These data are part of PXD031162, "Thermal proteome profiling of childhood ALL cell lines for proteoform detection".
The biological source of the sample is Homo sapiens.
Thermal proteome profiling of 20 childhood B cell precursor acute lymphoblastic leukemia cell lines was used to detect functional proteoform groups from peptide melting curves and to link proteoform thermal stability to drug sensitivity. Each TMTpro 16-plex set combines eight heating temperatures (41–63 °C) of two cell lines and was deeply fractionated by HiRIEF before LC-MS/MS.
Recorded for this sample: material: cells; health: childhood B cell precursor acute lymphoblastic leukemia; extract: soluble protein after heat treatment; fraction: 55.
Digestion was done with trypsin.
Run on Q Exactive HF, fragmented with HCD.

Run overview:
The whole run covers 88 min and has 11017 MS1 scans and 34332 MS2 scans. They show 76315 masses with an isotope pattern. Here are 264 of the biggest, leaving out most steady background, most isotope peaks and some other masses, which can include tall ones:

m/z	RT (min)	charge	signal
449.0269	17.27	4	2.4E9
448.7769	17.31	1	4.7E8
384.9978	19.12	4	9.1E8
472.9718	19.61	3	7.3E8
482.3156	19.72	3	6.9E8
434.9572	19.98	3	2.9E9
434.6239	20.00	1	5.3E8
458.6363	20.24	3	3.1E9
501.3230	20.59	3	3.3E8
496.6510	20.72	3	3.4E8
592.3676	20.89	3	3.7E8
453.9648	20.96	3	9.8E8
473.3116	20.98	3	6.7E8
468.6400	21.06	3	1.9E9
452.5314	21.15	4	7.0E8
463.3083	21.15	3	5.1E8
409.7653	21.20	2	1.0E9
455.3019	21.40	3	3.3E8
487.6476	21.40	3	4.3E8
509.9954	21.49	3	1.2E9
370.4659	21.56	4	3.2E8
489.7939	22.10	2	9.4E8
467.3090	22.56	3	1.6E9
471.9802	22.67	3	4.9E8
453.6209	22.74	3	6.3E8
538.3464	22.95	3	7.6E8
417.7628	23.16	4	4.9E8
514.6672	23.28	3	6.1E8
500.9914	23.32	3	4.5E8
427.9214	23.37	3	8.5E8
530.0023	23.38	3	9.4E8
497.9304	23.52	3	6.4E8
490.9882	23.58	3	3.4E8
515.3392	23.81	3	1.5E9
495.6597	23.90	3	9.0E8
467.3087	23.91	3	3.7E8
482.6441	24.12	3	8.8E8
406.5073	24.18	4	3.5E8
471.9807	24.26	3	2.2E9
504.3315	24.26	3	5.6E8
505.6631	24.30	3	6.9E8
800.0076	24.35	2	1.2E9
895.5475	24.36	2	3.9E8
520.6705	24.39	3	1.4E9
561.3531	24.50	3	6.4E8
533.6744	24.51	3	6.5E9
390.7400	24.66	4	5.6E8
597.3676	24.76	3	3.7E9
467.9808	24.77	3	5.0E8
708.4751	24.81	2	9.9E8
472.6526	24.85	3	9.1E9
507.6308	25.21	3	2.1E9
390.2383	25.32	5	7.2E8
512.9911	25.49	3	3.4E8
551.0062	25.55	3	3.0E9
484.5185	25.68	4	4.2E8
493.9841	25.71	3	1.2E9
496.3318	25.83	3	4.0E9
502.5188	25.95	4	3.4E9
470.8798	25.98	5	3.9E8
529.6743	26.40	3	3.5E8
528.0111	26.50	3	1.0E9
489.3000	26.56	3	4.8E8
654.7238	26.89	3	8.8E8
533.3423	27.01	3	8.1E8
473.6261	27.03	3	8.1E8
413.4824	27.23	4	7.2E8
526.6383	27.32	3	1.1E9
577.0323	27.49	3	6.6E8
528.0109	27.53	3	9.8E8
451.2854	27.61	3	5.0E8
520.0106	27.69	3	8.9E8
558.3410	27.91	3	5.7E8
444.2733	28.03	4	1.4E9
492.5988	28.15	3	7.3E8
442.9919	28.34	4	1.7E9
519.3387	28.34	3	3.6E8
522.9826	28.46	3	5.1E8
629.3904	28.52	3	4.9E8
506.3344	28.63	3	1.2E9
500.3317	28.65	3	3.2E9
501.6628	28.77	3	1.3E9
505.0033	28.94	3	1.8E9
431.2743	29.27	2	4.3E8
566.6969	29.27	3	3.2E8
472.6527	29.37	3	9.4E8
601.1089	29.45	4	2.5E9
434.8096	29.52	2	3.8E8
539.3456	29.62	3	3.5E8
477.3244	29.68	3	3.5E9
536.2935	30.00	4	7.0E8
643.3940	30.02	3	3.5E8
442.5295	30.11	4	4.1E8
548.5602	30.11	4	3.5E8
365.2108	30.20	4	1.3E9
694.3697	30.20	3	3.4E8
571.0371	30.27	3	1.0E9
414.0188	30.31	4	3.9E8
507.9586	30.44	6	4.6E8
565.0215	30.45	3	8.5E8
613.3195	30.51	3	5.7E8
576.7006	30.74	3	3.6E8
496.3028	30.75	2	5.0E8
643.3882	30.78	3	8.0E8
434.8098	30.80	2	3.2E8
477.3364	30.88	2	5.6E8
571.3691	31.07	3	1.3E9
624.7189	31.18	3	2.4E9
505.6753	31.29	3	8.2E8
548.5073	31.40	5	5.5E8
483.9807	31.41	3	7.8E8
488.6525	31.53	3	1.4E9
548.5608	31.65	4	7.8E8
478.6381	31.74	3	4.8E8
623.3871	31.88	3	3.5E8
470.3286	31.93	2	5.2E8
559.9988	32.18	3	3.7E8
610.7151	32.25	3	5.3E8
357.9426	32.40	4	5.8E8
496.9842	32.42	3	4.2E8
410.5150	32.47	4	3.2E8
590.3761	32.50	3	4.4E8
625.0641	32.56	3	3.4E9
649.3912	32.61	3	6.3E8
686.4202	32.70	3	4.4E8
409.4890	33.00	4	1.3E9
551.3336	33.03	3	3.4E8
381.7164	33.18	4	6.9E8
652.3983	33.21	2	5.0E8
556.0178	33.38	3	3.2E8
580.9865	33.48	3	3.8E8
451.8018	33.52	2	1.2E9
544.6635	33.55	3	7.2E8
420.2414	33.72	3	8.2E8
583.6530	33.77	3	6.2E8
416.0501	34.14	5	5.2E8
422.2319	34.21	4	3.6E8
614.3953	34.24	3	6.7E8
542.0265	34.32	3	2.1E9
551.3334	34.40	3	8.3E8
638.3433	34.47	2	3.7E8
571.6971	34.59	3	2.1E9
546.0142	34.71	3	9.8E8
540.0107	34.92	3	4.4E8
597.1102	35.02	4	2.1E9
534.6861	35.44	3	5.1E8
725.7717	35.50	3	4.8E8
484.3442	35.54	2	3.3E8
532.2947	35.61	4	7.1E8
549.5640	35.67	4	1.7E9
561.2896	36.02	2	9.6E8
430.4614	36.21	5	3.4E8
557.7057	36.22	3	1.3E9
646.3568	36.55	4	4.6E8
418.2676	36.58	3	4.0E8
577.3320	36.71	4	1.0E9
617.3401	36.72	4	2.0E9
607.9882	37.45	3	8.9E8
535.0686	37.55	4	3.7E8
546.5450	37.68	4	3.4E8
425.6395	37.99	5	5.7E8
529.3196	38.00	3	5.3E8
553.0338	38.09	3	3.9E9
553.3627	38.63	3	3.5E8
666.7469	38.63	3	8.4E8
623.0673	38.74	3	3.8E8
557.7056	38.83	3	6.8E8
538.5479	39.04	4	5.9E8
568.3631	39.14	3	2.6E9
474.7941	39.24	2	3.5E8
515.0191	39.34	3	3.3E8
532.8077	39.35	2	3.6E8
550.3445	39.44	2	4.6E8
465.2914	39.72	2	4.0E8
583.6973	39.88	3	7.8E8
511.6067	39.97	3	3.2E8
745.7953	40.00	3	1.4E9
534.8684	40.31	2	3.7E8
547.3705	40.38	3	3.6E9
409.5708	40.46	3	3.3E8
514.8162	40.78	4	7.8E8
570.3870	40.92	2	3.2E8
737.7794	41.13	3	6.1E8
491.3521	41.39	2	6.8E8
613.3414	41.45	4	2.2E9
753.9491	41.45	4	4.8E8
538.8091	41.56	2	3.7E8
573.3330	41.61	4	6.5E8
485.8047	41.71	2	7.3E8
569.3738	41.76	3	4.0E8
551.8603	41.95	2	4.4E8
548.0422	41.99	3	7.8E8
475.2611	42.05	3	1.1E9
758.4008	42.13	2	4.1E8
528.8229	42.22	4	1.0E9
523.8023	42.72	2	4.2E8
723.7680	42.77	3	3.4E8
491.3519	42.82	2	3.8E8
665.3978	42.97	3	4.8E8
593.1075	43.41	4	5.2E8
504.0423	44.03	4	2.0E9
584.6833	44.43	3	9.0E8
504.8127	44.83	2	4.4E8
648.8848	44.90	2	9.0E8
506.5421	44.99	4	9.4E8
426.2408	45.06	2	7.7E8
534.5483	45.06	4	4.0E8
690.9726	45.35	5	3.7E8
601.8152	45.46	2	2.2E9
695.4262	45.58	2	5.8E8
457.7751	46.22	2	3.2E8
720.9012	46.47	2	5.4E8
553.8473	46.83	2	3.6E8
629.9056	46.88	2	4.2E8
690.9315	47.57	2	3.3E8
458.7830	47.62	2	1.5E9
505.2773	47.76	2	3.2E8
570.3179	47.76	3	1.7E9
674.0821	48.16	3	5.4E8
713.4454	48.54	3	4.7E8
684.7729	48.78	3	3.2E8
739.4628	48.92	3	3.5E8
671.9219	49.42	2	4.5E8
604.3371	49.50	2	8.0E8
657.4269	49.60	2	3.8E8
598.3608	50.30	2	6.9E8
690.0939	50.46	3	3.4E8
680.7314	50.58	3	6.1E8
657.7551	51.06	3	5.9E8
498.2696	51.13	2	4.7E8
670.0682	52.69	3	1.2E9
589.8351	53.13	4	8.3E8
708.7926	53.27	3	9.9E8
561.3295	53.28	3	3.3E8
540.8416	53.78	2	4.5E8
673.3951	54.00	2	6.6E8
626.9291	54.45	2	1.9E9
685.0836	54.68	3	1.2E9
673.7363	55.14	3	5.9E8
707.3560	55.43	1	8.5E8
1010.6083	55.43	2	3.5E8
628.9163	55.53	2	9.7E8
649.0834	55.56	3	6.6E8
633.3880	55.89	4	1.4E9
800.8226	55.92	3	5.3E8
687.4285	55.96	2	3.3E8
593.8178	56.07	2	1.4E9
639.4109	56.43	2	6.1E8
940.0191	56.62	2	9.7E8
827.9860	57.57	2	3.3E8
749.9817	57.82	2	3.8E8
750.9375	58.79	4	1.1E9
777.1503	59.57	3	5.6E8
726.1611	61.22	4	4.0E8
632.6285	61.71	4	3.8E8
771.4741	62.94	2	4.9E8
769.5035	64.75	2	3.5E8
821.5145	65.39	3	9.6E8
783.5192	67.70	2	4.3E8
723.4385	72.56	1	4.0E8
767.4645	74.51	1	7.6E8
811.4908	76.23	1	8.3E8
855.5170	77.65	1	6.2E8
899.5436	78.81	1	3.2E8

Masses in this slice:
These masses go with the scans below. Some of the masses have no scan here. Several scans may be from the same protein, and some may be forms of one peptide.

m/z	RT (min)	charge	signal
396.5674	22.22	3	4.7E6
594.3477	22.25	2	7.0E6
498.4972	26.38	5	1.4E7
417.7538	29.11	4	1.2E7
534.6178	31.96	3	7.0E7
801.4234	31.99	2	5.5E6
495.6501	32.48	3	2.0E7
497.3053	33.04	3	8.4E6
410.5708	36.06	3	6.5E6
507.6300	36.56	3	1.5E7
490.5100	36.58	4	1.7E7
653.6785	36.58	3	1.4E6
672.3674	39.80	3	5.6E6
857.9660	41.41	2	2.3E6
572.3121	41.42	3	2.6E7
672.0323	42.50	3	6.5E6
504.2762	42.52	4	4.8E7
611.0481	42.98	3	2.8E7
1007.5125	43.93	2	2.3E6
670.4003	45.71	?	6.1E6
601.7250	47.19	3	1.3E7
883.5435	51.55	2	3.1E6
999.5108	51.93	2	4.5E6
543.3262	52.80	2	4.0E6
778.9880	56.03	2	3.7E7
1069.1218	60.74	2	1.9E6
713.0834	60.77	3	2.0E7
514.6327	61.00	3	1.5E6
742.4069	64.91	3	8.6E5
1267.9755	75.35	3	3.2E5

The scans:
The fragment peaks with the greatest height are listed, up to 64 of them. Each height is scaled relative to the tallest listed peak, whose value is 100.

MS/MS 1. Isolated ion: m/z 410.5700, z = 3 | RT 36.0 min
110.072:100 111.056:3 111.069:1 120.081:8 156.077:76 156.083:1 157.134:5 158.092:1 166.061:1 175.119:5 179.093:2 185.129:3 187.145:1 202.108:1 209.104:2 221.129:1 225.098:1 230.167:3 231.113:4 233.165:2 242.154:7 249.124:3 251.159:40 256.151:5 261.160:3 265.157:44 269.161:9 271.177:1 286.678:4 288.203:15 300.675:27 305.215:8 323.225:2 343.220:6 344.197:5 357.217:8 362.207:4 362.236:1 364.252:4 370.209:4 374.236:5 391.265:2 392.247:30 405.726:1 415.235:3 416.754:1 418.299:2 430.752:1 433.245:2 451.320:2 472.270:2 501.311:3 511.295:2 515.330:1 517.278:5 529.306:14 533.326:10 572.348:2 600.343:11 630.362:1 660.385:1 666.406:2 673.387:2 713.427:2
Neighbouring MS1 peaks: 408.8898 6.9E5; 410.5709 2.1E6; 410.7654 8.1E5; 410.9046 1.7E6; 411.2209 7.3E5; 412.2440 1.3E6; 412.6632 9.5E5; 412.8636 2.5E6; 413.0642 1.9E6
What it could be:
* [TMTpro]-SHAIFTIH, probability 99%
Source protein: Kinesin-like protein KIF21A (KIF21A, Q7Z4S6) (or a close relative)
Interpreted peaks: 110.072 imm H | 120.081 imm F | 156.077 y1 | 157.134 int. AI-CO | 185.129 int. AI | 209.104 int. HA | 221.129 int. FT-CO | 231.113 int. FT-H2O | 233.165 int. IF-CO | 249.124 int. FT | 256.151 b2-H2O++ | 261.160 int. IF | 265.157 b2++ | 269.161 y2 | 300.675 b3++ | 305.215 tag ion | 344.197 int. IFT-H2O | 357.217 b4++ | 362.207 int. IFT | 364.252 a1 | 370.209 y3 | 392.247 b1 | 430.752 b5++ | 433.245 int. AIFT | 472.270 b6-H2O++ | 501.311 a2 | 511.295 b2-H2O | 517.278 y4 | 529.306 b2 | 572.348 a3 | 600.343 b3 | 630.362 y5 | 713.427 b4

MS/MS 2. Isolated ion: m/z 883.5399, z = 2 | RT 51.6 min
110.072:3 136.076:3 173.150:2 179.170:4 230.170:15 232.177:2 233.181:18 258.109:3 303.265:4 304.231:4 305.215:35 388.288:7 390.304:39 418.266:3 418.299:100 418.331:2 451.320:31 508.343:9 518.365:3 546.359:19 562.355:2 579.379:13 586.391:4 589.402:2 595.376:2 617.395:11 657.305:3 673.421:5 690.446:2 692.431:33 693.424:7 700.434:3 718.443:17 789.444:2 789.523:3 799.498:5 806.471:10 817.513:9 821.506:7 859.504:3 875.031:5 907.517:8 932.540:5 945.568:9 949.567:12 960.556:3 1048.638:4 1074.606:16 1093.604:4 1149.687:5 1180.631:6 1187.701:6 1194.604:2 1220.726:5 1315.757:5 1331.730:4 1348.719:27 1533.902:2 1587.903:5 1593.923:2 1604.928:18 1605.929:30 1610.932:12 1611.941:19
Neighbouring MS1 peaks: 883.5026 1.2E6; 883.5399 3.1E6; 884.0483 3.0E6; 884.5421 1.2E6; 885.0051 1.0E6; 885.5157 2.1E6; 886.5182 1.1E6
What it could be:
* [TMTpro]-LQATVQELQK[TMTpro], probability 99%
Source protein: Coronin-1A (CORO1A, P31146)
Interpreted peaks: 258.109 int. QE | 305.215 tag ion | 390.304 a1 | 418.299 b1 | 451.320 y1 | 518.365 a2 | 546.359 b2 | 562.355 y2-NH3 | 579.379 y2 | 589.402 a3 | 617.395 b3 | 690.446 a4 | 700.434 b4-H2O | 718.443 b4 | 799.498 b5-H2O | 817.513 b5 | 821.506 y4 | 875.031 p-NH3++ | 932.540 y5-NH3 | 945.568 b6 | 949.567 y5 | 1048.638 y6 | 1074.606 b7 | 1149.687 y7 | 1187.701 b8 | 1220.726 y8 | 1315.757 b9

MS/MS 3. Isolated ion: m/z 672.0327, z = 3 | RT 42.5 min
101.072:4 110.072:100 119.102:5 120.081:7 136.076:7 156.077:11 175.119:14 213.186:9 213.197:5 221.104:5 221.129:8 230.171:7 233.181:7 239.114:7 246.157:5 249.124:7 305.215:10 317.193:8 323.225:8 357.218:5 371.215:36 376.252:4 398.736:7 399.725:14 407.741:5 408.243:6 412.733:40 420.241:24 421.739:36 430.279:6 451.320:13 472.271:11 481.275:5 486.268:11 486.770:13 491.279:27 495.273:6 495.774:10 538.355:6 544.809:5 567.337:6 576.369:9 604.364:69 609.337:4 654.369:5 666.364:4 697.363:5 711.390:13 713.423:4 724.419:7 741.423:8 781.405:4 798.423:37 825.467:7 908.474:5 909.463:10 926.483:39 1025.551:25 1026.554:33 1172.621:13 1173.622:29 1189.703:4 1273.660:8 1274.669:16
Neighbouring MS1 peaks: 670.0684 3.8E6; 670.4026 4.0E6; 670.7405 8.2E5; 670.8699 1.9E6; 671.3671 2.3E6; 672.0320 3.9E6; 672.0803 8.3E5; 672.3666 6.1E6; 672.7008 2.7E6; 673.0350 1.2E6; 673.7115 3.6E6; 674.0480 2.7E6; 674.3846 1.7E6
What it could be:
* [TMTpro]-N[Deamidated]AIHTFVQSGSHLAAR, probability 99%
Source protein: Catalase (CAT, P04040)
Interpreted peaks: 101.072 imm Q | 110.072 imm H | 120.081 imm F | 175.119 y1 | 221.104 int. HT-H2O | 221.129 int. TF-CO | 239.114 int. HT | 246.157 y2 | 249.124 int. TF | 305.215 tag ion | 317.193 y3 | 371.215 b4++ | 412.733 b5-H2O++ | 420.241 b1 | 421.739 b5++ | 430.279 y4 | 486.268 b6-H2O++ | 486.770 b6-H2O++ iso1 | 491.279 b2 | 495.273 b6++ | 544.809 b7++ | 567.337 y5 | 576.369 a3 | 604.364 b3 | 654.369 y6 | 711.390 y7 | 713.423 a4 | 741.423 b4 | 798.423 y8 | 908.474 y9-H2O | 909.463 y9-NH3 | 926.483 y9 | 1025.551 y10 | 1172.621 y11 | 1273.660 y12

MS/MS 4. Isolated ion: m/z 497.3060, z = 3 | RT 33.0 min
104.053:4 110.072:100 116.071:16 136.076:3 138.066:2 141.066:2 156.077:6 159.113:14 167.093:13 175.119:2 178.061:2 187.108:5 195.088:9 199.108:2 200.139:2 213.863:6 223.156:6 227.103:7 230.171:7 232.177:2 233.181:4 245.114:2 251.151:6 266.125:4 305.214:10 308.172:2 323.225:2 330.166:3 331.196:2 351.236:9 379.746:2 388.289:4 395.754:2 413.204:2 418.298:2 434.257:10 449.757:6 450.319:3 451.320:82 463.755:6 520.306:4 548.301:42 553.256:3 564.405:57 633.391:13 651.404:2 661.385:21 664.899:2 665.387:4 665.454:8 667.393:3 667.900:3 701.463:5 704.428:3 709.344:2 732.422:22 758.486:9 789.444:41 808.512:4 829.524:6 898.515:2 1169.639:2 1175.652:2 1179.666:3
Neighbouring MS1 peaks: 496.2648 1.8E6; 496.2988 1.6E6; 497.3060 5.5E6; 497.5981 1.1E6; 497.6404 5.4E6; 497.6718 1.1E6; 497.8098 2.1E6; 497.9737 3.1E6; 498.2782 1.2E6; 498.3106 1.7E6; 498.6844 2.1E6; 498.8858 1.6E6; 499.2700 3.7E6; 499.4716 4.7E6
What it could be:
* [TMTpro]-ENIAGHLK[TMTpro], probability 99%
Source protein: Catalase (CAT, P04040)
Interpreted peaks: 110.072 imm H | 167.093 int. GH-CO | 195.088 int. GH | 223.156 int. HL-CO | 251.151 int. HL | 266.125 int. AGH | 305.214 tag ion | 308.172 int. GHL | 351.236 y3++ | 379.746 y4++ | 434.257 b1 | 451.320 y1 | 463.755 b6++ | 548.301 b2 | 564.405 y2 | 633.391 a3 | 661.385 b3 | 701.463 y3 | 704.428 a4 | 732.422 b4 | 758.486 y4 | 789.444 b5 | 829.524 y5

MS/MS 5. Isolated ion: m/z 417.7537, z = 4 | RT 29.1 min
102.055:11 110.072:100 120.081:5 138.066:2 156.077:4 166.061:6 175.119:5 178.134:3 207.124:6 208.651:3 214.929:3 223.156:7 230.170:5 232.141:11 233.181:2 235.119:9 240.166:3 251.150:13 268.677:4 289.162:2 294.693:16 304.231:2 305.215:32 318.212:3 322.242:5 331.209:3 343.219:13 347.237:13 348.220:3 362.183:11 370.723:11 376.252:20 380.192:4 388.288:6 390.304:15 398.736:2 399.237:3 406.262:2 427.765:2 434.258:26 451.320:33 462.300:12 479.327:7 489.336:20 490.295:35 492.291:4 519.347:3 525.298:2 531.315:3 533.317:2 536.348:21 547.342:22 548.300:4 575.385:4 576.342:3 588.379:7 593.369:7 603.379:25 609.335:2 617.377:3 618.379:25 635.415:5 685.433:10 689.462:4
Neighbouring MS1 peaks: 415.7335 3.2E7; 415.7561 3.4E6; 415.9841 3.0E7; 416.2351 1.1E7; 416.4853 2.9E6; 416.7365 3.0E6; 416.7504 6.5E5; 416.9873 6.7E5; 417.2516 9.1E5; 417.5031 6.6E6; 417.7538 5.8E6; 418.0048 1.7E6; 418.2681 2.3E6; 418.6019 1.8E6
What it could be:
* [TMTpro]-NAIHLEPHK[TMTpro] with an M+1 precursor, probability 98%
Source protein: Headcase protein homolog (HECA, Q9UBI9)
Interpreted peaks: 102.055 imm E | 110.072 imm H | 207.124 int. PH-CO | 223.156 int. IH-CO | 235.119 int. PH | 251.150 int. IH | 294.693 y2++ | 305.215 tag ion | 343.219 y3++ | 362.183 int. HLE-H2O | 370.723 b4++ | 380.192 int. HLE | 398.736 y4-H2O++ | 399.237 y4-H2O++ iso1 | 451.320 y1 | 462.300 a2 | 490.295 b2 | 575.385 a3 | 588.379 y2 | 603.379 b3 | 685.433 y3

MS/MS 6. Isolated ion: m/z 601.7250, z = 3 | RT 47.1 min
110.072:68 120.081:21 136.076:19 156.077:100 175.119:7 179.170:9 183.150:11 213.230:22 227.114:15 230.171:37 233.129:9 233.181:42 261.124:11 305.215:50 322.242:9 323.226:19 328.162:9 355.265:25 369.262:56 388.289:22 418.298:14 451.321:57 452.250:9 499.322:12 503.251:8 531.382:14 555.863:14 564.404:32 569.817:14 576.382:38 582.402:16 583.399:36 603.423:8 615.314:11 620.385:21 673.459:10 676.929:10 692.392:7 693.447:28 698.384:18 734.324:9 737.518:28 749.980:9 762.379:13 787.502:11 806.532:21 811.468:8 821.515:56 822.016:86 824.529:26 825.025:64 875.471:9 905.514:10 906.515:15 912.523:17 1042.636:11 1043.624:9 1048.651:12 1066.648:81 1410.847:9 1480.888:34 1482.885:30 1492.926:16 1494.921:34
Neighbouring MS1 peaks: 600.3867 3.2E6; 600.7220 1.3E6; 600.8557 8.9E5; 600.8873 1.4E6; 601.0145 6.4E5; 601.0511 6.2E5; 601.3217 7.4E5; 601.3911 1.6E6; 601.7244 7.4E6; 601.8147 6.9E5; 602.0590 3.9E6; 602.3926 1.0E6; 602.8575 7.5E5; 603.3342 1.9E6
What it could be:
* [TMTpro]-K[TMTpro]PYLELK[TMTpro], probability 99%
Source protein: Ubiquitin carboxyl-terminal hydrolase 4 (USP4, Q13107)
Interpreted peaks: 136.076 imm Y | 305.215 tag ion | 369.262 b1++ | 451.321 y1 | 499.322 b3++ | 503.251 int. PYLE | 555.863 b4++ | 564.404 y2 | 620.385 b5++ | 676.929 b6++ | 693.447 y3 | 737.518 b1 | 806.532 y4 | 1066.648 y6

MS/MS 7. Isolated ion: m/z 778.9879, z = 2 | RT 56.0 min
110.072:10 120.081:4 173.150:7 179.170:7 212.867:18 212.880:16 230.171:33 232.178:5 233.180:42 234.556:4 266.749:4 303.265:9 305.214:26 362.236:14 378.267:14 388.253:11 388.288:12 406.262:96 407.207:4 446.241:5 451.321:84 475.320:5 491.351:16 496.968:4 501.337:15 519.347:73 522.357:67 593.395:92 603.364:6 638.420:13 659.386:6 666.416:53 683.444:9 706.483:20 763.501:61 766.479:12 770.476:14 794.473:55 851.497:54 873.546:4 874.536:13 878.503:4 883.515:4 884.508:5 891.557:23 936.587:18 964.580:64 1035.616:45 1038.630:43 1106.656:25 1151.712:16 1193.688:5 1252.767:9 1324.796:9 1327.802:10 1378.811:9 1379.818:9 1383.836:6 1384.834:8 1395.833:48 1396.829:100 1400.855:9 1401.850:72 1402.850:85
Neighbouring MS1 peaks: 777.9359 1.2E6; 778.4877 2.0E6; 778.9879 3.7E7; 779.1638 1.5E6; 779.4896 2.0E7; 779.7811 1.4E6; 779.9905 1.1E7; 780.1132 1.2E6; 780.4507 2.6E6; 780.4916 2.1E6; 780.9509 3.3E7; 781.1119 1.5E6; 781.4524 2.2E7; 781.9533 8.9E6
What it could be:
* [TMTpro]-TIFQGIAAK[TMTpro], probability 99%
Source protein: 6-phosphogluconate dehydrogenase, decarboxylating (PGD, P52209)
Interpreted peaks: 120.081 imm F | 305.214 tag ion | 378.267 a1 | 406.262 b1 | 446.241 int. IFQG | 451.321 y1 | 491.351 a2 | 501.337 b2-H2O | 519.347 b2 | 522.357 y2 | 593.395 y3 | 638.420 a3 | 666.416 b3 | 706.483 y4 | 763.501 y5 | 766.479 a4 | 770.476 p-NH3++ | 794.473 b4 | 851.497 b5 | 874.536 y6-NH3 | 891.557 y6 | 936.587 a6 | 964.580 b6 | 1035.616 b7 | 1038.630 y7 | 1106.656 b8 | 1151.712 y8

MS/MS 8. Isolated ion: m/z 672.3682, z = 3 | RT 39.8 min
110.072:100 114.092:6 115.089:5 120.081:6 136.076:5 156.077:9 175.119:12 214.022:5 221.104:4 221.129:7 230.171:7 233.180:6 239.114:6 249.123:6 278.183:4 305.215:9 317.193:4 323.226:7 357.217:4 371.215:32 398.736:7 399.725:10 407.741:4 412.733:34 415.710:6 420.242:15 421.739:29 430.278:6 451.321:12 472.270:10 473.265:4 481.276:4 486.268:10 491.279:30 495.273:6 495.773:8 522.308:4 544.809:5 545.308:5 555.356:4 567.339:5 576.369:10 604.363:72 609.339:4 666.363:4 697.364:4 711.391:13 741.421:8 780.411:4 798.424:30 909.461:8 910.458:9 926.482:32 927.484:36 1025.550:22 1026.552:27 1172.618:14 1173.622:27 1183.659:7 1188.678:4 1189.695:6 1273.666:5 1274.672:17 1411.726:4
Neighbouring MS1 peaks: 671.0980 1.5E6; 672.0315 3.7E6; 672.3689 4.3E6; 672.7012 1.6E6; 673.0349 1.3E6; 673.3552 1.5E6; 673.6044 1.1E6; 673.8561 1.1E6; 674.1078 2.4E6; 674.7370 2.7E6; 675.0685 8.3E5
What it could be:
* [TMTpro]-N[Deamidated]AIHTFVQSGSHLAAR with an M+1 precursor, probability 90%
Source protein: Catalase (CAT, P04040)
Interpreted peaks: 110.072 imm H | 120.081 imm F | 175.119 y1 | 221.104 int. HT-H2O | 221.129 int. TF-CO | 239.114 int. HT | 249.123 int. TF | 305.215 tag ion | 317.193 y3 | 371.215 b4++ | 412.733 b5-H2O++ | 420.242 b1 | 421.739 b5++ | 430.278 y4 | 473.265 b2-H2O | 486.268 b6-H2O++ | 491.279 b2 | 495.273 b6++ | 495.773 b6++ iso1 | 544.809 b7++ | 545.308 b7++ iso1 | 567.339 y5 | 576.369 a3 | 604.363 b3 | 666.363 p-NH3+++ | 711.391 y7 | 741.421 b4 | 780.411 y8-H2O | 798.424 y8 | 909.461 y9-NH3 | 910.458 y9-NH3 iso1 | 926.482 y9 | 927.484 y9 iso1 | 1025.550 y10 | 1026.552 y10 iso1 | 1172.618 y11 | 1173.622 y11 iso1 | 1273.666 y12 | 1274.672 y12 iso1

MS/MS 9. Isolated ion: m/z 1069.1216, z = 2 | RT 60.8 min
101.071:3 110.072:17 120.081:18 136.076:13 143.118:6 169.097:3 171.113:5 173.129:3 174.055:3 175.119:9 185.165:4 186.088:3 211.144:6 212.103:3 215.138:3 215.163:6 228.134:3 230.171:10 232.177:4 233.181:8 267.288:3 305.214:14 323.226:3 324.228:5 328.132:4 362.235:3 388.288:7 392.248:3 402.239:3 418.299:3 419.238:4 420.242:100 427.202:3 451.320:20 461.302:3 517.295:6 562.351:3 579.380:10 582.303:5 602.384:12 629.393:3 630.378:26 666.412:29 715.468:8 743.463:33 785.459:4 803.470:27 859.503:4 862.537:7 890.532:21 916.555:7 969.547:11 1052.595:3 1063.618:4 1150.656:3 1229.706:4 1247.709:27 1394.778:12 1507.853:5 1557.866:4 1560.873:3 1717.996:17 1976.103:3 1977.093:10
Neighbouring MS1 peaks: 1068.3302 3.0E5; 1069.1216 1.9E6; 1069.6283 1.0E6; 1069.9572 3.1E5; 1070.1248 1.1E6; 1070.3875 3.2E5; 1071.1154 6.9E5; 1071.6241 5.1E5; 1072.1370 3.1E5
What it could be:
* [TMTpro]-DPILFPSFIHSQK[TMTpro], probability 99%
Source protein: Catalase (CAT, P04040)
Interpreted peaks: 101.071 imm Q | 110.072 imm H | 120.081 imm F | 211.144 int. PI | 305.214 tag ion | 324.228 int. PIL | 392.248 a1 | 420.242 b1 | 451.320 y1 | 517.295 b2 | 562.351 y2-NH3 | 579.380 y2 | 582.303 int. PSFIH | 602.384 a3 | 630.378 b3 | 666.412 y3 | 715.468 a4 | 743.463 b4 | 785.459 y4-H2O | 803.470 y4 | 859.503 y12++ | 862.537 a5 | 890.532 b5 | 916.555 y5 | 1063.618 y6 | 1150.656 y7 | 1229.706 y8-H2O | 1247.709 y8 | 1394.778 y9 | 1507.853 y10 | 1717.996 y12

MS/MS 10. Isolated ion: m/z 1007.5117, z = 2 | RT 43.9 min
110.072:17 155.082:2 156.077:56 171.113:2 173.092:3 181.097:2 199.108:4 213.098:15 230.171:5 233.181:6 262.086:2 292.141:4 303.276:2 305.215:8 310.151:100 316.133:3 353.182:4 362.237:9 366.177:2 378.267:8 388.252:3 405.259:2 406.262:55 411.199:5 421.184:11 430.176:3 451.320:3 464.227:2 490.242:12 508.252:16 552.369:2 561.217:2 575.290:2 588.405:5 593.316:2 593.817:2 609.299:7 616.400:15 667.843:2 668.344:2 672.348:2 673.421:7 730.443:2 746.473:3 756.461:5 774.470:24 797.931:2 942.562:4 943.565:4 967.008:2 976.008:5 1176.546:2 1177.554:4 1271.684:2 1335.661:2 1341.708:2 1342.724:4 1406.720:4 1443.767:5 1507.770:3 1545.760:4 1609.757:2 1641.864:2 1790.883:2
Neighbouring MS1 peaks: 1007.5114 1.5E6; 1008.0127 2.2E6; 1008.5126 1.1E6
What it could be:
* [TMTpro]-TPIGTPAMNM[Oxidation]ATPTPGH, probability 50%
* [TMTpro]-TPIGTPAM[Oxidation]NMATPTPGH, probability 50%
Localization is not certain.
Source protein: Splicing factor 3B subunit 1 (SF3B1, O75533)
Interpreted peaks, assuming the first: 110.072 imm H | 155.082 int. PG | 156.077 y1 | 171.113 int. IG | 173.092 int. AT | 181.097 int. TP-H2O | 199.108 int. TP | 213.098 y2 | 262.086 int. NM[Oxidation] | 292.141 y3-H2O | 305.215 tag ion | 310.151 y3 | 353.182 int. PTPG | 378.267 a1 | 406.262 b1 | 411.199 y4 | 490.242 y5-H2O | 508.252 y5 | 561.217 int. PAMNM[Oxidation] | 588.405 a3 | 609.299 y6 | 616.400 b3 | 673.421 b4 | 746.473 a5 | 756.461 b5-H2O | 774.470 b5 | 942.562 b7 | 943.565 b7 iso1 | 1176.546 y12-CH4SO

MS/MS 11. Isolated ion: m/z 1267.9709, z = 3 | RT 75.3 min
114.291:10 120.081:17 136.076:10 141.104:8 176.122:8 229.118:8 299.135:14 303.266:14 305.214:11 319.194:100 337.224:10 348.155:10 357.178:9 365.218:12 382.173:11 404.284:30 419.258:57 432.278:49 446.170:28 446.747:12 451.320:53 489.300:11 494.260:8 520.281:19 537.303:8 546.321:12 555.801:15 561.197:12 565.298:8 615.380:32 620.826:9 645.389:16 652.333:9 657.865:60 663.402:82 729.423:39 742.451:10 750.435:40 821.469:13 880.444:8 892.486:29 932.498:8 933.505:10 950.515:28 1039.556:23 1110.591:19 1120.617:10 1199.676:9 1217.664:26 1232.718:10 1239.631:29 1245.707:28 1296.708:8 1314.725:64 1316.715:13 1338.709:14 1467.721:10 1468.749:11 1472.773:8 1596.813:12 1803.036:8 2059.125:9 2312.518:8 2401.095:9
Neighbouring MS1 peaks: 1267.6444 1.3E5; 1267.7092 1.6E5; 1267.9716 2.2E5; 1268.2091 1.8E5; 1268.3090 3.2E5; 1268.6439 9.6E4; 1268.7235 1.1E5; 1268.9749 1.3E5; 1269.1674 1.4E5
What it could be:
* [TMTpro]-NPVNYFAEVEQ[Deamidated]IAFDPSNM[Oxidation]PPGIEASPDK[TMTpro], probability 50%
* [TMTpro]-NPVNYFAEVEQIAFDPSNM[Oxidation]PPGIEASPDK[TMTpro] with an M+1 precursor, probability 40%
The extra dalton could be deamidation or an isotope peak.
Source protein: Catalase (CAT, P04040)
Interpreted peaks, assuming the first: 120.081 imm F | 136.076 imm Y | 229.118 int. EV | 299.135 int. PSN | 305.214 tag ion | 348.155 int. FAE | 365.218 int. PPGI | 419.258 b1 | 446.170 int. PSNM[Oxidation] | 451.320 y1 | 494.260 int. PPGIE | 565.298 int. PPGIEA | 615.380 b3 | 645.389 y3-H2O | 657.865 y10++ | 663.402 y3 | 729.423 b4 | 750.435 y4 | 821.469 y5 | 880.444 y14++ | 892.486 b5 | 932.498 y6-H2O | 950.515 y6 | 1039.556 b6 | 1110.591 b7 | 1120.617 y8 | 1217.664 y9 | 1239.631 b8 | 1296.708 y10-H2O | 1314.725 y10 | 1338.709 b9

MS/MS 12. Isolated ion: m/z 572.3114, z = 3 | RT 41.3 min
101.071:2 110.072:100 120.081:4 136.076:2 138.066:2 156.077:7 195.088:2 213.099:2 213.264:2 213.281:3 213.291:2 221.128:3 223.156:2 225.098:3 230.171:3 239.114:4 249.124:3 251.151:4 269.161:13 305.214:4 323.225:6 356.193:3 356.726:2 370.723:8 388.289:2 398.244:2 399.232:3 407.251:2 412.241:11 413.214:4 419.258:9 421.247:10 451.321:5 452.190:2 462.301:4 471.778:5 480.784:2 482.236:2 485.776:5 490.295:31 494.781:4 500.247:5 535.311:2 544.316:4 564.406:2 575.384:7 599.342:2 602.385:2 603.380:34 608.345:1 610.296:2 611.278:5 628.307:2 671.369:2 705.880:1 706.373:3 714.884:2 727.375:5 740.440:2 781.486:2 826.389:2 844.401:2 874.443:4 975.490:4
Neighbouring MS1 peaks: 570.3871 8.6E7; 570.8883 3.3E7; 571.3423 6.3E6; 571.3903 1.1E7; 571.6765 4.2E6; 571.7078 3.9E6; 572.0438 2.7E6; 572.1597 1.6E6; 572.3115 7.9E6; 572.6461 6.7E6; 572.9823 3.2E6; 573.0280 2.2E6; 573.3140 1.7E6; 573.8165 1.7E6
What it could be:
* [TMTpro]-NAIHTFVQSGSHL, probability 99%
Source protein: Catalase (CAT, P04040)
Interpreted peaks: 101.071 imm Q | 110.072 imm H | 120.081 imm F | 221.128 int. TF-CO | 225.098 int. SH | 239.114 int. HT | 249.124 int. TF | 251.151 y2-H2O | 269.161 y2 | 305.214 tag ion | 356.193 y3 | 370.723 b4++ | 412.241 b5-H2O++ | 413.214 y4 | 419.258 b1 | 421.247 b5++ | 462.301 a2 | 482.236 y5-H2O | 485.776 b6-H2O++ | 490.295 b2 | 494.781 b6++ | 500.247 y5 | 535.311 b7-H2O++ | 544.316 b7++ | 575.384 a3 | 599.342 b8-H2O++ | 603.380 b3 | 608.345 b8++ | 610.296 y6-H2O | 611.278 y6-NH3 | 628.307 y6 | 671.369 b10-H2O++ | 714.884 b11-H2O++ | 727.375 y7 | 740.440 b4 | 874.443 y8 | 975.490 y9

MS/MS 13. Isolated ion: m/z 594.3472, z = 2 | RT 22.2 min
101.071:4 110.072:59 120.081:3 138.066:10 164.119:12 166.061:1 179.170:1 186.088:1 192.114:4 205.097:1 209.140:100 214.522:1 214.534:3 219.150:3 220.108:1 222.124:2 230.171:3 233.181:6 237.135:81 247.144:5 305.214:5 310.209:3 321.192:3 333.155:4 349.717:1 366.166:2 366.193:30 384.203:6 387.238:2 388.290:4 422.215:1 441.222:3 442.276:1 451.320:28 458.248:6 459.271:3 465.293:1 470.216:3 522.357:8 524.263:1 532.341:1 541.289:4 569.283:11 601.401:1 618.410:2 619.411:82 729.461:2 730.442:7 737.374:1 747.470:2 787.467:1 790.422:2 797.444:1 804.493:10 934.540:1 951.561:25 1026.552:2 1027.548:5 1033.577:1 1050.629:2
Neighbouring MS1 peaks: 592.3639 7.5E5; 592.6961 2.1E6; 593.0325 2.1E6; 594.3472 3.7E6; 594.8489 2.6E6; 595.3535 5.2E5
What it could be:
* HVFGQPAK[TMTpro], probability 99%
Source protein: Coronin-1A (CORO1A, P31146)
Interpreted peaks: 101.071 imm Q | 110.072 imm H | 120.081 imm F | 186.088 int. GQ | 205.097 int. FG | 209.140 a2 | 219.150 int. VF-CO | 237.135 b2 | 247.144 int. VF | 305.214 tag ion | 333.155 int. FGQ | 366.193 b3-H2O | 384.203 b3 | 441.222 b4 | 451.320 y1 | 522.357 y2 | 541.289 a5 | 569.283 b5 | 601.401 y3-H2O | 619.411 y3 | 729.461 y4-H2O | 730.442 y4-NH3 | 737.374 b7 | 747.470 y4 | 787.467 y5-NH3 | 804.493 y5 | 934.540 y6-NH3 | 951.561 y6 | 1050.629 y7

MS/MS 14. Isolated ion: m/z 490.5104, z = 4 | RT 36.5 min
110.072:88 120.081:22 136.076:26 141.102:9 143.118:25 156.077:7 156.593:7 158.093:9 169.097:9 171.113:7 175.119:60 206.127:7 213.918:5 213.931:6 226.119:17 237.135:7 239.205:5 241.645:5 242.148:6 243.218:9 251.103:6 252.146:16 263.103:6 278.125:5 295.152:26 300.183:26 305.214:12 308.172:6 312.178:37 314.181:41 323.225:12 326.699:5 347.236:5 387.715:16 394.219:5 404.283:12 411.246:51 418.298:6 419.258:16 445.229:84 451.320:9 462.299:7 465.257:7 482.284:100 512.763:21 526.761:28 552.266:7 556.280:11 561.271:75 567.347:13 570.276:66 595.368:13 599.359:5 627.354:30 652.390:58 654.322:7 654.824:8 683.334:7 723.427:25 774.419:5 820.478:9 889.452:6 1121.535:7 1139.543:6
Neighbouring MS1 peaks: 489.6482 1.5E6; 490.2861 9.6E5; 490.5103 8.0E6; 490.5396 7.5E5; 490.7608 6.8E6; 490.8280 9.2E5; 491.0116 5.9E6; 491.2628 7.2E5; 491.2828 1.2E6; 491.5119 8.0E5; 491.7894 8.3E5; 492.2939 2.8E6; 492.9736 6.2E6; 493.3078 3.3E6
What it could be:
* [TMTpro]-NAHFDYSPAGLAVHR, probability 99%
Source protein: Headcase protein homolog (HECA, Q9UBI9)
Interpreted peaks: 110.072 imm H | 120.081 imm F | 136.076 imm Y | 141.102 int. PA-CO | 143.118 int. GL-CO | 156.593 y2++ | 158.093 y1-NH3 | 169.097 int. PA | 171.113 int. GL | 175.119 y1 | 206.127 y3++ | 226.119 int. PAG | 237.135 int. VH | 241.645 y4++ | 242.148 int. AGL | 251.103 int. YS | 263.103 int. FD | 295.152 y2-NH3 | 305.214 tag ion | 308.172 int. AVH | 312.178 y2 | 314.181 b3++ | 326.699 y6++ | 387.715 b4++ | 394.219 y3-NH3 | 411.246 y3 | 419.258 b1 | 445.229 b5++ | 462.299 a2 | 465.257 y4-NH3 | 482.284 y4 | 526.761 b6++ | 561.271 b7-H2O++ | 570.276 b7++ | 595.368 y5 | 599.359 a3 | 627.354 b3 | 652.390 y6 | 654.322 b9++ | 654.824 b9++ iso1 | 723.427 y7 | 774.419 b4 | 820.478 y8 | 889.452 b5 | 1121.535 b7-H2O | 1139.543 b7

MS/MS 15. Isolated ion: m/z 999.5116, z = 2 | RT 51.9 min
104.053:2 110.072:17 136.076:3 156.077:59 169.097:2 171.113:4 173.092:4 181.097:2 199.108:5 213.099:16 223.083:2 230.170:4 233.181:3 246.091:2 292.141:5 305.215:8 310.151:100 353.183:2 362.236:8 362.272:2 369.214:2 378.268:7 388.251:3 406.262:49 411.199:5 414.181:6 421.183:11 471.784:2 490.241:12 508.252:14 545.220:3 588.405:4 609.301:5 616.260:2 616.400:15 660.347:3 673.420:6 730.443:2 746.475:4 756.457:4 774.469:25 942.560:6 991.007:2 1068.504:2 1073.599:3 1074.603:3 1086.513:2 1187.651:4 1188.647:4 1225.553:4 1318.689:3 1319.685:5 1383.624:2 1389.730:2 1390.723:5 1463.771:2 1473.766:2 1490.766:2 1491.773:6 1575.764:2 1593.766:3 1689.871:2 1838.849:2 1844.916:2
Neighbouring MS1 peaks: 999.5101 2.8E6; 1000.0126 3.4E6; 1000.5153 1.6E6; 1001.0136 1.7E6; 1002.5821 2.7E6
What it could be:
* [TMTpro]-TPIGTPAMNMATPTPGH, probability 99%
Source protein: Splicing factor 3B subunit 1 (SF3B1, O75533)
Interpreted peaks: 104.053 imm M | 110.072 imm H | 156.077 y1 | 169.097 int. PA | 171.113 int. IG | 173.092 int. AT | 181.097 int. TP-H2O | 199.108 int. TP | 213.099 y2 | 246.091 int. MN | 292.141 y3-H2O | 305.215 tag ion | 310.151 y3 | 353.183 int. PTPG | 369.214 int. PIGT | 378.268 a1 | 406.262 b1 | 411.199 y4 | 414.181 int. PAMN | 490.241 y5-H2O | 508.252 y5 | 545.220 int. PAMNM | 588.405 a3 | 609.301 y6 | 616.260 int. PAMNMA | 616.400 b3 | 673.420 b4 | 746.475 a5 | 756.457 b5-H2O | 774.469 b5 | 942.560 b7 | 1073.599 b8 | 1074.603 b8 iso1 | 1187.651 b9 | 1188.647 b9 iso1 | 1318.689 b10 | 1389.730 b11 | 1490.766 b12

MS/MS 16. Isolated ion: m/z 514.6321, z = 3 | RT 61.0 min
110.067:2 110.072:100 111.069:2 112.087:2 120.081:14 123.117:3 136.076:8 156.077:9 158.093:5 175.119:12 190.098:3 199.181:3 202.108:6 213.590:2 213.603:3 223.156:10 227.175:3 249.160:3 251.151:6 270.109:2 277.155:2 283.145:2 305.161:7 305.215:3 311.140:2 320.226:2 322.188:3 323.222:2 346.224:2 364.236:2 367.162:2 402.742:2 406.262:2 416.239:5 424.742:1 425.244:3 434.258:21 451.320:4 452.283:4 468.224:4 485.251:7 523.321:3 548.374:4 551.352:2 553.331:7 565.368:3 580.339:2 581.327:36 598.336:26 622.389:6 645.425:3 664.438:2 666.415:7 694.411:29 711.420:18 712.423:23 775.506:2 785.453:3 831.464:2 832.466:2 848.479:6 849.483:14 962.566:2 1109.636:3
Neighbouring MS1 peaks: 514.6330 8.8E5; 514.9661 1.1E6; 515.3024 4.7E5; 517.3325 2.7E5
What it could be:
* [TMTpro]-EFIHILYFR, probability 99%
Source protein: Actin-related protein 10 (ACTR10, Q9NZ32)
Interpreted peaks: 110.072 imm H | 112.087 imm R-NH3 | 120.081 imm F | 136.076 imm Y | 158.093 y1-NH3 | 175.119 y1 | 199.181 int. IL-CO | 223.156 int. IH-CO | 227.175 int. IL | 249.160 int. LY-CO | 251.151 int. IH | 277.155 int. LY | 283.145 int. YF-CO | 305.161 y2-NH3 | 305.215 tag ion | 311.140 int. YF | 322.188 y2 | 364.236 int. IHI | 406.262 a1 | 416.239 b4++ | 424.742 y6++ | 434.258 b1 | 468.224 y3-NH3 | 485.251 y3 | 553.331 a2 | 581.327 b2 | 598.336 y4 | 666.415 a3 | 694.411 b3 | 711.420 y5 | 831.464 b4 | 848.479 y6

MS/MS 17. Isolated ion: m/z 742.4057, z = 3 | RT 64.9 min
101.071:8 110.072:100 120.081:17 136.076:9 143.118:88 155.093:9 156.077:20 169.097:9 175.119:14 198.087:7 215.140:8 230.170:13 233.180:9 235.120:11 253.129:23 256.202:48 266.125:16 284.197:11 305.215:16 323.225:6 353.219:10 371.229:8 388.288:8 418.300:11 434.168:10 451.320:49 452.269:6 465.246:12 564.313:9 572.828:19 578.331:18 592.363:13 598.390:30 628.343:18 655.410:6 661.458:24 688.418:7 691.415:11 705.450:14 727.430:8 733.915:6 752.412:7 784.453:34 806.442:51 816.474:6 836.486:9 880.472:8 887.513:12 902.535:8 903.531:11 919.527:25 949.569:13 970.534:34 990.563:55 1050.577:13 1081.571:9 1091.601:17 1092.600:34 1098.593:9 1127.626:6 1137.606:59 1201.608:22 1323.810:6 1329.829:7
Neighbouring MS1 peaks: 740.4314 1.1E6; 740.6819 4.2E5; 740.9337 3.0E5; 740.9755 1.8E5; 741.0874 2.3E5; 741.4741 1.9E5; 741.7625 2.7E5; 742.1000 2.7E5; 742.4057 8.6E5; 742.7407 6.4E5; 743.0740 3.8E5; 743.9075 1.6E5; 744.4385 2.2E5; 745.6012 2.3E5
What it could be:
* [TMTpro]-C[Carbamidomethyl]ILDLAHQWGEFK[TMTpro], probability 99%
Source protein: Branched-chain-amino-acid aminotransferase, cytosolic (BCAT1, P54687)
Interpreted peaks: 101.071 imm Q | 110.072 imm H | 120.081 imm F | 266.125 int. HQ | 305.215 tag ion | 451.320 y1 | 465.246 b1 | 564.313 b7++ | 578.331 b2 | 598.390 y2 | 628.343 b8++ | 691.415 b3 | 727.430 y3 | 784.453 y4 | 806.442 b4 | 919.527 b5 | 970.534 y5 | 990.563 b6 | 1081.571 y6-NH3 | 1098.593 y6 | 1127.626 b7

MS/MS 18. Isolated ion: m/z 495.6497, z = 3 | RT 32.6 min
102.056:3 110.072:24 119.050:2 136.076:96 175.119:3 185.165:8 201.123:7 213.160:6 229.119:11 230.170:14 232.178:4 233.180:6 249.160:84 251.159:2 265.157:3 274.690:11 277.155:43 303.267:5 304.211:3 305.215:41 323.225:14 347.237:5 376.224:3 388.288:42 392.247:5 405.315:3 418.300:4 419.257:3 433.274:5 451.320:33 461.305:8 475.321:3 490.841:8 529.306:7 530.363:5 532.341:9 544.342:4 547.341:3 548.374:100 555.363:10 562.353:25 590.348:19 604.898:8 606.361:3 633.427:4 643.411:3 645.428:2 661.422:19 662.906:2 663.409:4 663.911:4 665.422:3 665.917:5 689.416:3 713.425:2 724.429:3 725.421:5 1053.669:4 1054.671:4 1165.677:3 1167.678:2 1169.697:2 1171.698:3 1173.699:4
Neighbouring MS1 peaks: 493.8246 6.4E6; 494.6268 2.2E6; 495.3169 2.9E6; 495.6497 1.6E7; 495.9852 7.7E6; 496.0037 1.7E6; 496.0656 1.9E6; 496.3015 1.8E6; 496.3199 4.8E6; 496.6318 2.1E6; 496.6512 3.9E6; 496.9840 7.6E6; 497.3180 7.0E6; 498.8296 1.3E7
What it could be:
* YLVEK[TMTpro]PK[TMTpro], probability 98%
Source protein: Actin-related protein 10 (ACTR10, Q9NZ32) (or a close relative)
Interpreted peaks: 102.056 imm E | 136.076 imm Y | 185.165 int. LV-CO | 201.123 int. VE-CO | 213.160 int. LV | 229.119 int. VE | 249.160 a2 | 274.690 y2++ | 277.155 b2 | 305.215 tag ion | 376.224 b3 | 451.320 y1 | 490.841 y3++ | 530.363 y2-H2O | 544.342 int. EK[TMTpro]-H2O | 548.374 y2 | 555.363 y4++ | 562.353 int. EK[TMTpro] | 604.898 y5++ | 643.411 int. VEK[TMTpro]-H2O | 661.422 int. VEK[TMTpro]

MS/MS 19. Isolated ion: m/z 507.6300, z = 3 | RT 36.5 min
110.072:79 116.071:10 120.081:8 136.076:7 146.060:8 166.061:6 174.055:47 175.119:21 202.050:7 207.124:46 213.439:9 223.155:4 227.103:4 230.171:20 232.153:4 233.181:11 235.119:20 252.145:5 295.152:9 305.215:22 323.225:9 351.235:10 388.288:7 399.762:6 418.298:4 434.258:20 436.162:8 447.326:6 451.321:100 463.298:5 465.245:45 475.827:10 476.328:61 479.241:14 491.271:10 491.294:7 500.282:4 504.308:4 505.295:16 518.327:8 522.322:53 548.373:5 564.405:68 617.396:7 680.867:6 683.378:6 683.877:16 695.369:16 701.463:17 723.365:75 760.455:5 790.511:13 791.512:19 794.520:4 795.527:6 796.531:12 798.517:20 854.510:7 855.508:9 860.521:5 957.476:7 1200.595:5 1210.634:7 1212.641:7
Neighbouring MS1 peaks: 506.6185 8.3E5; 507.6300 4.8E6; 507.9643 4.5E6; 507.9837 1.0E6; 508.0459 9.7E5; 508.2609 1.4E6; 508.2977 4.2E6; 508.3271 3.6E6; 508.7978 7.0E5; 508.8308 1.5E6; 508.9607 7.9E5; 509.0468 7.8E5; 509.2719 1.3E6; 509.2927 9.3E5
What it could be:
* [TMTpro]-EAW[Dioxidation]PHIK[TMTpro], probability 90%
Source protein: 6-phosphogluconate dehydrogenase, decarboxylating (PGD, P52209)
Interpreted peaks: 110.072 imm H | 207.124 int. PH-CO | 235.119 int. PH | 305.215 tag ion | 351.235 y3++ | 399.762 y4++ | 434.258 b1 | 451.321 y1 | 479.241 b5++ | 500.282 y5-NH3++ | 505.295 b2 | 564.405 y2 | 695.369 a3 | 701.463 y3 | 723.365 b3 | 798.517 y4 | 957.476 b5

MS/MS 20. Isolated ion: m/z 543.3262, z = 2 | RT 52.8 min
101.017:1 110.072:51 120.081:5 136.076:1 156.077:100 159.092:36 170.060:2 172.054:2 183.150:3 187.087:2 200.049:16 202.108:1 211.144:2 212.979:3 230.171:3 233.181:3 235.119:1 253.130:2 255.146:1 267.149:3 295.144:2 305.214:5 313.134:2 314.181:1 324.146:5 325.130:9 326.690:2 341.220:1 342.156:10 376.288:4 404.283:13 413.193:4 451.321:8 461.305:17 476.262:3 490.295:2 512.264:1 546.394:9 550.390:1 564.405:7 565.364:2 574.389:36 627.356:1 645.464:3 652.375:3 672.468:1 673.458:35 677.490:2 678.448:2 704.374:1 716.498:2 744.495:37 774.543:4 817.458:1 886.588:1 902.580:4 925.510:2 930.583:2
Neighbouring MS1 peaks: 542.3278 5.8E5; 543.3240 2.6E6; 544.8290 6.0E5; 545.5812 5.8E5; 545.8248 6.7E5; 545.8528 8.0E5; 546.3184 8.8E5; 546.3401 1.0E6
What it could be:
* [TMTpro]-VGIVAWH, probability 99%
Source protein: Coronin-1A (CORO1A, P31146) (or a close relative)
Interpreted peaks: 110.072 imm H | 156.077 y1 | 159.092 imm W | 305.214 tag ion | 324.146 y2-H2O | 341.220 int. GIVA | 342.156 y2 | 376.288 a1 | 404.283 b1 | 413.193 y3 | 461.305 b2 | 512.264 y4 | 546.394 a3 | 574.389 b3 | 645.464 a4 | 673.458 b4 | 716.498 a5 | 744.495 b5 | 902.580 a6 | 930.583 b6

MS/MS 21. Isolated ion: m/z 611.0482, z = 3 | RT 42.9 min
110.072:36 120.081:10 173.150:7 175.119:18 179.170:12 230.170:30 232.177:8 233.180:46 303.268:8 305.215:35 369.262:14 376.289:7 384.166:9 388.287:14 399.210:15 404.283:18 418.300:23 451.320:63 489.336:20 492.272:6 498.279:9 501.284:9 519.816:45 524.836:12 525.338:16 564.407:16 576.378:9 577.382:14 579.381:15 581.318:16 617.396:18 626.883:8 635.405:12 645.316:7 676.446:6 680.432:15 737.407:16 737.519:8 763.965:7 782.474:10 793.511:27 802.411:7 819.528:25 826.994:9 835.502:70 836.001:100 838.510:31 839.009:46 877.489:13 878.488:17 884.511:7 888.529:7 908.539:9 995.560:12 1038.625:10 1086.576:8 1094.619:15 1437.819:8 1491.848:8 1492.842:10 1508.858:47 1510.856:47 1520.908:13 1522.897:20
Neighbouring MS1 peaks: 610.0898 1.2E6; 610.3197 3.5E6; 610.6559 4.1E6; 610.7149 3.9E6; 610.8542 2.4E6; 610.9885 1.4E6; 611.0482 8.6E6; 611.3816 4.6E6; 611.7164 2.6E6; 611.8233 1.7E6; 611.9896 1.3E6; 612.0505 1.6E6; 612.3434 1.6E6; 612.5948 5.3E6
What it could be:
* [TMTpro]-K[TMTpro]WDLTQK[TMTpro], probability 99%
Source protein: Kinesin-like protein KIF21A (KIF21A, Q7Z4S6)
Interpreted peaks: 305.215 tag ion | 369.262 b1++ | 451.320 y1 | 519.816 b3++ | 579.381 y2 | 626.883 b5++ | 680.432 y3 | 737.519 b1 | 793.511 y4 | 908.539 y5 | 1038.625 b3 | 1094.619 y6

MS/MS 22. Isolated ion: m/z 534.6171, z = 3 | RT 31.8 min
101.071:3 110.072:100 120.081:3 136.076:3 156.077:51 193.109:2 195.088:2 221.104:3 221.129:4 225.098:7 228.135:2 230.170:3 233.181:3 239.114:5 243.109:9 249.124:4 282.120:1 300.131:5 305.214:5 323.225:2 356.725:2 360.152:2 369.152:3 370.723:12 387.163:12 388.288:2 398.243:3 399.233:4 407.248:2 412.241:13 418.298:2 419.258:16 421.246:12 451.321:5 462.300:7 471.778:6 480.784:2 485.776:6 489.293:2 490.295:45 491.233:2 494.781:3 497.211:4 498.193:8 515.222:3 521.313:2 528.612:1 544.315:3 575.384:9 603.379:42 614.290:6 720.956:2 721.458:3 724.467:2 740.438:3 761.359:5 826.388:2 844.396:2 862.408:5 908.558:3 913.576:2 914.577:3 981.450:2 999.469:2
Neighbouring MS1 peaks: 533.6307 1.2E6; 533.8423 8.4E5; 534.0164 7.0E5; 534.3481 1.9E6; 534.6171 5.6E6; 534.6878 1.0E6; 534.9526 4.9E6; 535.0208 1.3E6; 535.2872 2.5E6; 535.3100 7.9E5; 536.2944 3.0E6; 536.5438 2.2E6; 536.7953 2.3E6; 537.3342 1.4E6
Against scan 12, the neutral mass is about 113.08 Da lighter. Recurring here: scan 12's b1, b2, b3, b4, b4++, b5++, b6++ and b7++. Moved by the same mass: that scan's y2 to 156.077 (y1 here), y3 to 243.109 (y2 here), y4 to 300.131 (y3 here), y5 to 387.163 (y4 here), y6 to 515.222 (y5 here).
What it could be:
* [TMTpro]-NAIHTFVQSGSH, probability 99%
Source protein: Catalase (CAT, P04040)
Interpreted peaks: 101.071 imm Q | 110.072 imm H | 120.081 imm F | 156.077 y1 | 221.104 int. HT-H2O | 221.129 int. TF-CO | 225.098 y2-H2O | 228.135 int. VQ | 239.114 int. HT | 243.109 y2 | 249.124 int. TF | 282.120 y3-H2O | 300.131 y3 | 305.214 tag ion | 360.152 int. QSGS | 369.152 y4-H2O | 370.723 b4++ | 387.163 y4 | 412.241 b5-H2O++ | 419.258 b1 | 421.246 b5++ | 462.300 a2 | 485.776 b6-H2O++ | 490.295 b2 | 491.233 y9-H2O++ | 494.781 b6++ | 497.211 y5-H2O | 498.193 y5-NH3 | 515.222 y5 | 528.612 p-H2O+++ | 544.315 b7++ | 575.384 a3 | 603.379 b3 | 614.290 y6 | 740.438 b4 | 761.359 y7 | 844.396 y8-H2O | 862.408 y8 | 981.450 y9-H2O | 999.469 y9

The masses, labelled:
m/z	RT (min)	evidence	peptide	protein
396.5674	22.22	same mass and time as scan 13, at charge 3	HVFGQPAK[TMTpro]	CORO1A
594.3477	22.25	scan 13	HVFGQPAK[TMTpro]	CORO1A
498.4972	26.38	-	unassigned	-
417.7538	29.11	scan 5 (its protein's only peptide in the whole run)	[TMTpro]-NAIHLEPHK[TMTpro] with an M+1 precursor	HECA (rests on one peptide)
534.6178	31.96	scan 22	[TMTpro]-NAIHTFVQSGSH	CAT
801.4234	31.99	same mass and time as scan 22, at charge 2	[TMTpro]-NAIHTFVQSGSH	CAT
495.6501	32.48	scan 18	YLVEK[TMTpro]PK[TMTpro]	ACTR10 (or a close relative)
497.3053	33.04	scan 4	[TMTpro]-ENIAGHLK[TMTpro]	CAT
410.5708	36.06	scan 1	[TMTpro]-SHAIFTIH	KIF21A (or a close relative)
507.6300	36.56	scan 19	[TMTpro]-EAW[Dioxidation]PHIK[TMTpro]	PGD
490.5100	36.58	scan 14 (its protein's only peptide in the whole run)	[TMTpro]-NAHFDYSPAGLAVHR	HECA (rests on one peptide)
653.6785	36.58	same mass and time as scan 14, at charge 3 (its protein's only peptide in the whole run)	[TMTpro]-NAHFDYSPAGLAVHR	HECA (rests on one peptide)
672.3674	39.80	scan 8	[TMTpro]-N[Deamidated]AIHTFVQSGSHLAAR with an M+1 precursor	CAT
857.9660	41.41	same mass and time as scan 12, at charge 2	[TMTpro]-NAIHTFVQSGSHL	CAT
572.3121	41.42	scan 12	[TMTpro]-NAIHTFVQSGSHL	CAT
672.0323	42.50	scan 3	[TMTpro]-N[Deamidated]AIHTFVQSGSHLAAR	CAT
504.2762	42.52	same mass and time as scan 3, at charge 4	[TMTpro]-N[Deamidated]AIHTFVQSGSHLAAR	CAT
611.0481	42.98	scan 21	[TMTpro]-K[TMTpro]WDLTQK[TMTpro]	KIF21A
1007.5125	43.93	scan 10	[TMTpro]-TPIGTPAMNM[Oxidation]ATPTPGH (site uncertain)	SF3B1
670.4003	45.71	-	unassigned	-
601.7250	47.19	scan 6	[TMTpro]-K[TMTpro]PYLELK[TMTpro]	USP4
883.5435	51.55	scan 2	[TMTpro]-LQATVQELQK[TMTpro]	CORO1A
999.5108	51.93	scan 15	[TMTpro]-TPIGTPAMNMATPTPGH	SF3B1
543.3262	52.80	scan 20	[TMTpro]-VGIVAWH	CORO1A (or a close relative)
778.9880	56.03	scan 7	[TMTpro]-TIFQGIAAK[TMTpro]	PGD
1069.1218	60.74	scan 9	[TMTpro]-DPILFPSFIHSQK[TMTpro]	CAT
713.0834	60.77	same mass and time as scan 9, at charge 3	[TMTpro]-DPILFPSFIHSQK[TMTpro]	CAT
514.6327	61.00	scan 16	[TMTpro]-EFIHILYFR	ACTR10
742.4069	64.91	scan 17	[TMTpro]-C[Carbamidomethyl]ILDLAHQWGEFK[TMTpro]	BCAT1
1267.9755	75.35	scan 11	[TMTpro]-NPVNYFAEVEQ[Deamidated]IAFDPSNM[Oxidation]PPGIEASPDK[TMTpro] (uncertain)	CAT

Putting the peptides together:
- Scans 1 and 21: 2 peptides of Kinesin-like protein KIF21A (KIF21A, Q7Z4S6). These scans cover residues 226-233 and 1567-1573 of its 1674 residues. 1 of the peptides could also come from a close relative.
- Scans 2, 13 and 20: 3 peptides of Coronin-1A (CORO1A, P31146). These scans cover residues 13-20, 134-140 and 440-449 of its 461 residues. 1 of the peptides could also come from a close relative.
- Scans 3, 4, 8, 9, 11, 12 and 22: 6 peptides of Catalase (CAT, P04040). These scans cover residues 157-169, 321-349, 461-468 and 507-522 of its 527 residues.
- Scans 5 and 14: 2 peptides of Headcase protein homolog (HECA, Q9UBI9). These scans cover residues 300-308 and 319-333 of its 543 residues.
- Scans 7 and 19: 2 peptides of 6-phosphogluconate dehydrogenase, decarboxylating (PGD, P52209). These scans cover residues 148-163 of its 483 residues.
- Scans 16 and 18: 2 peptides of Actin-related protein 10 (ACTR10, Q9NZ32). These scans cover residues 70-78 and 325-331 of its 417 residues. 1 of the peptides could also come from a close relative.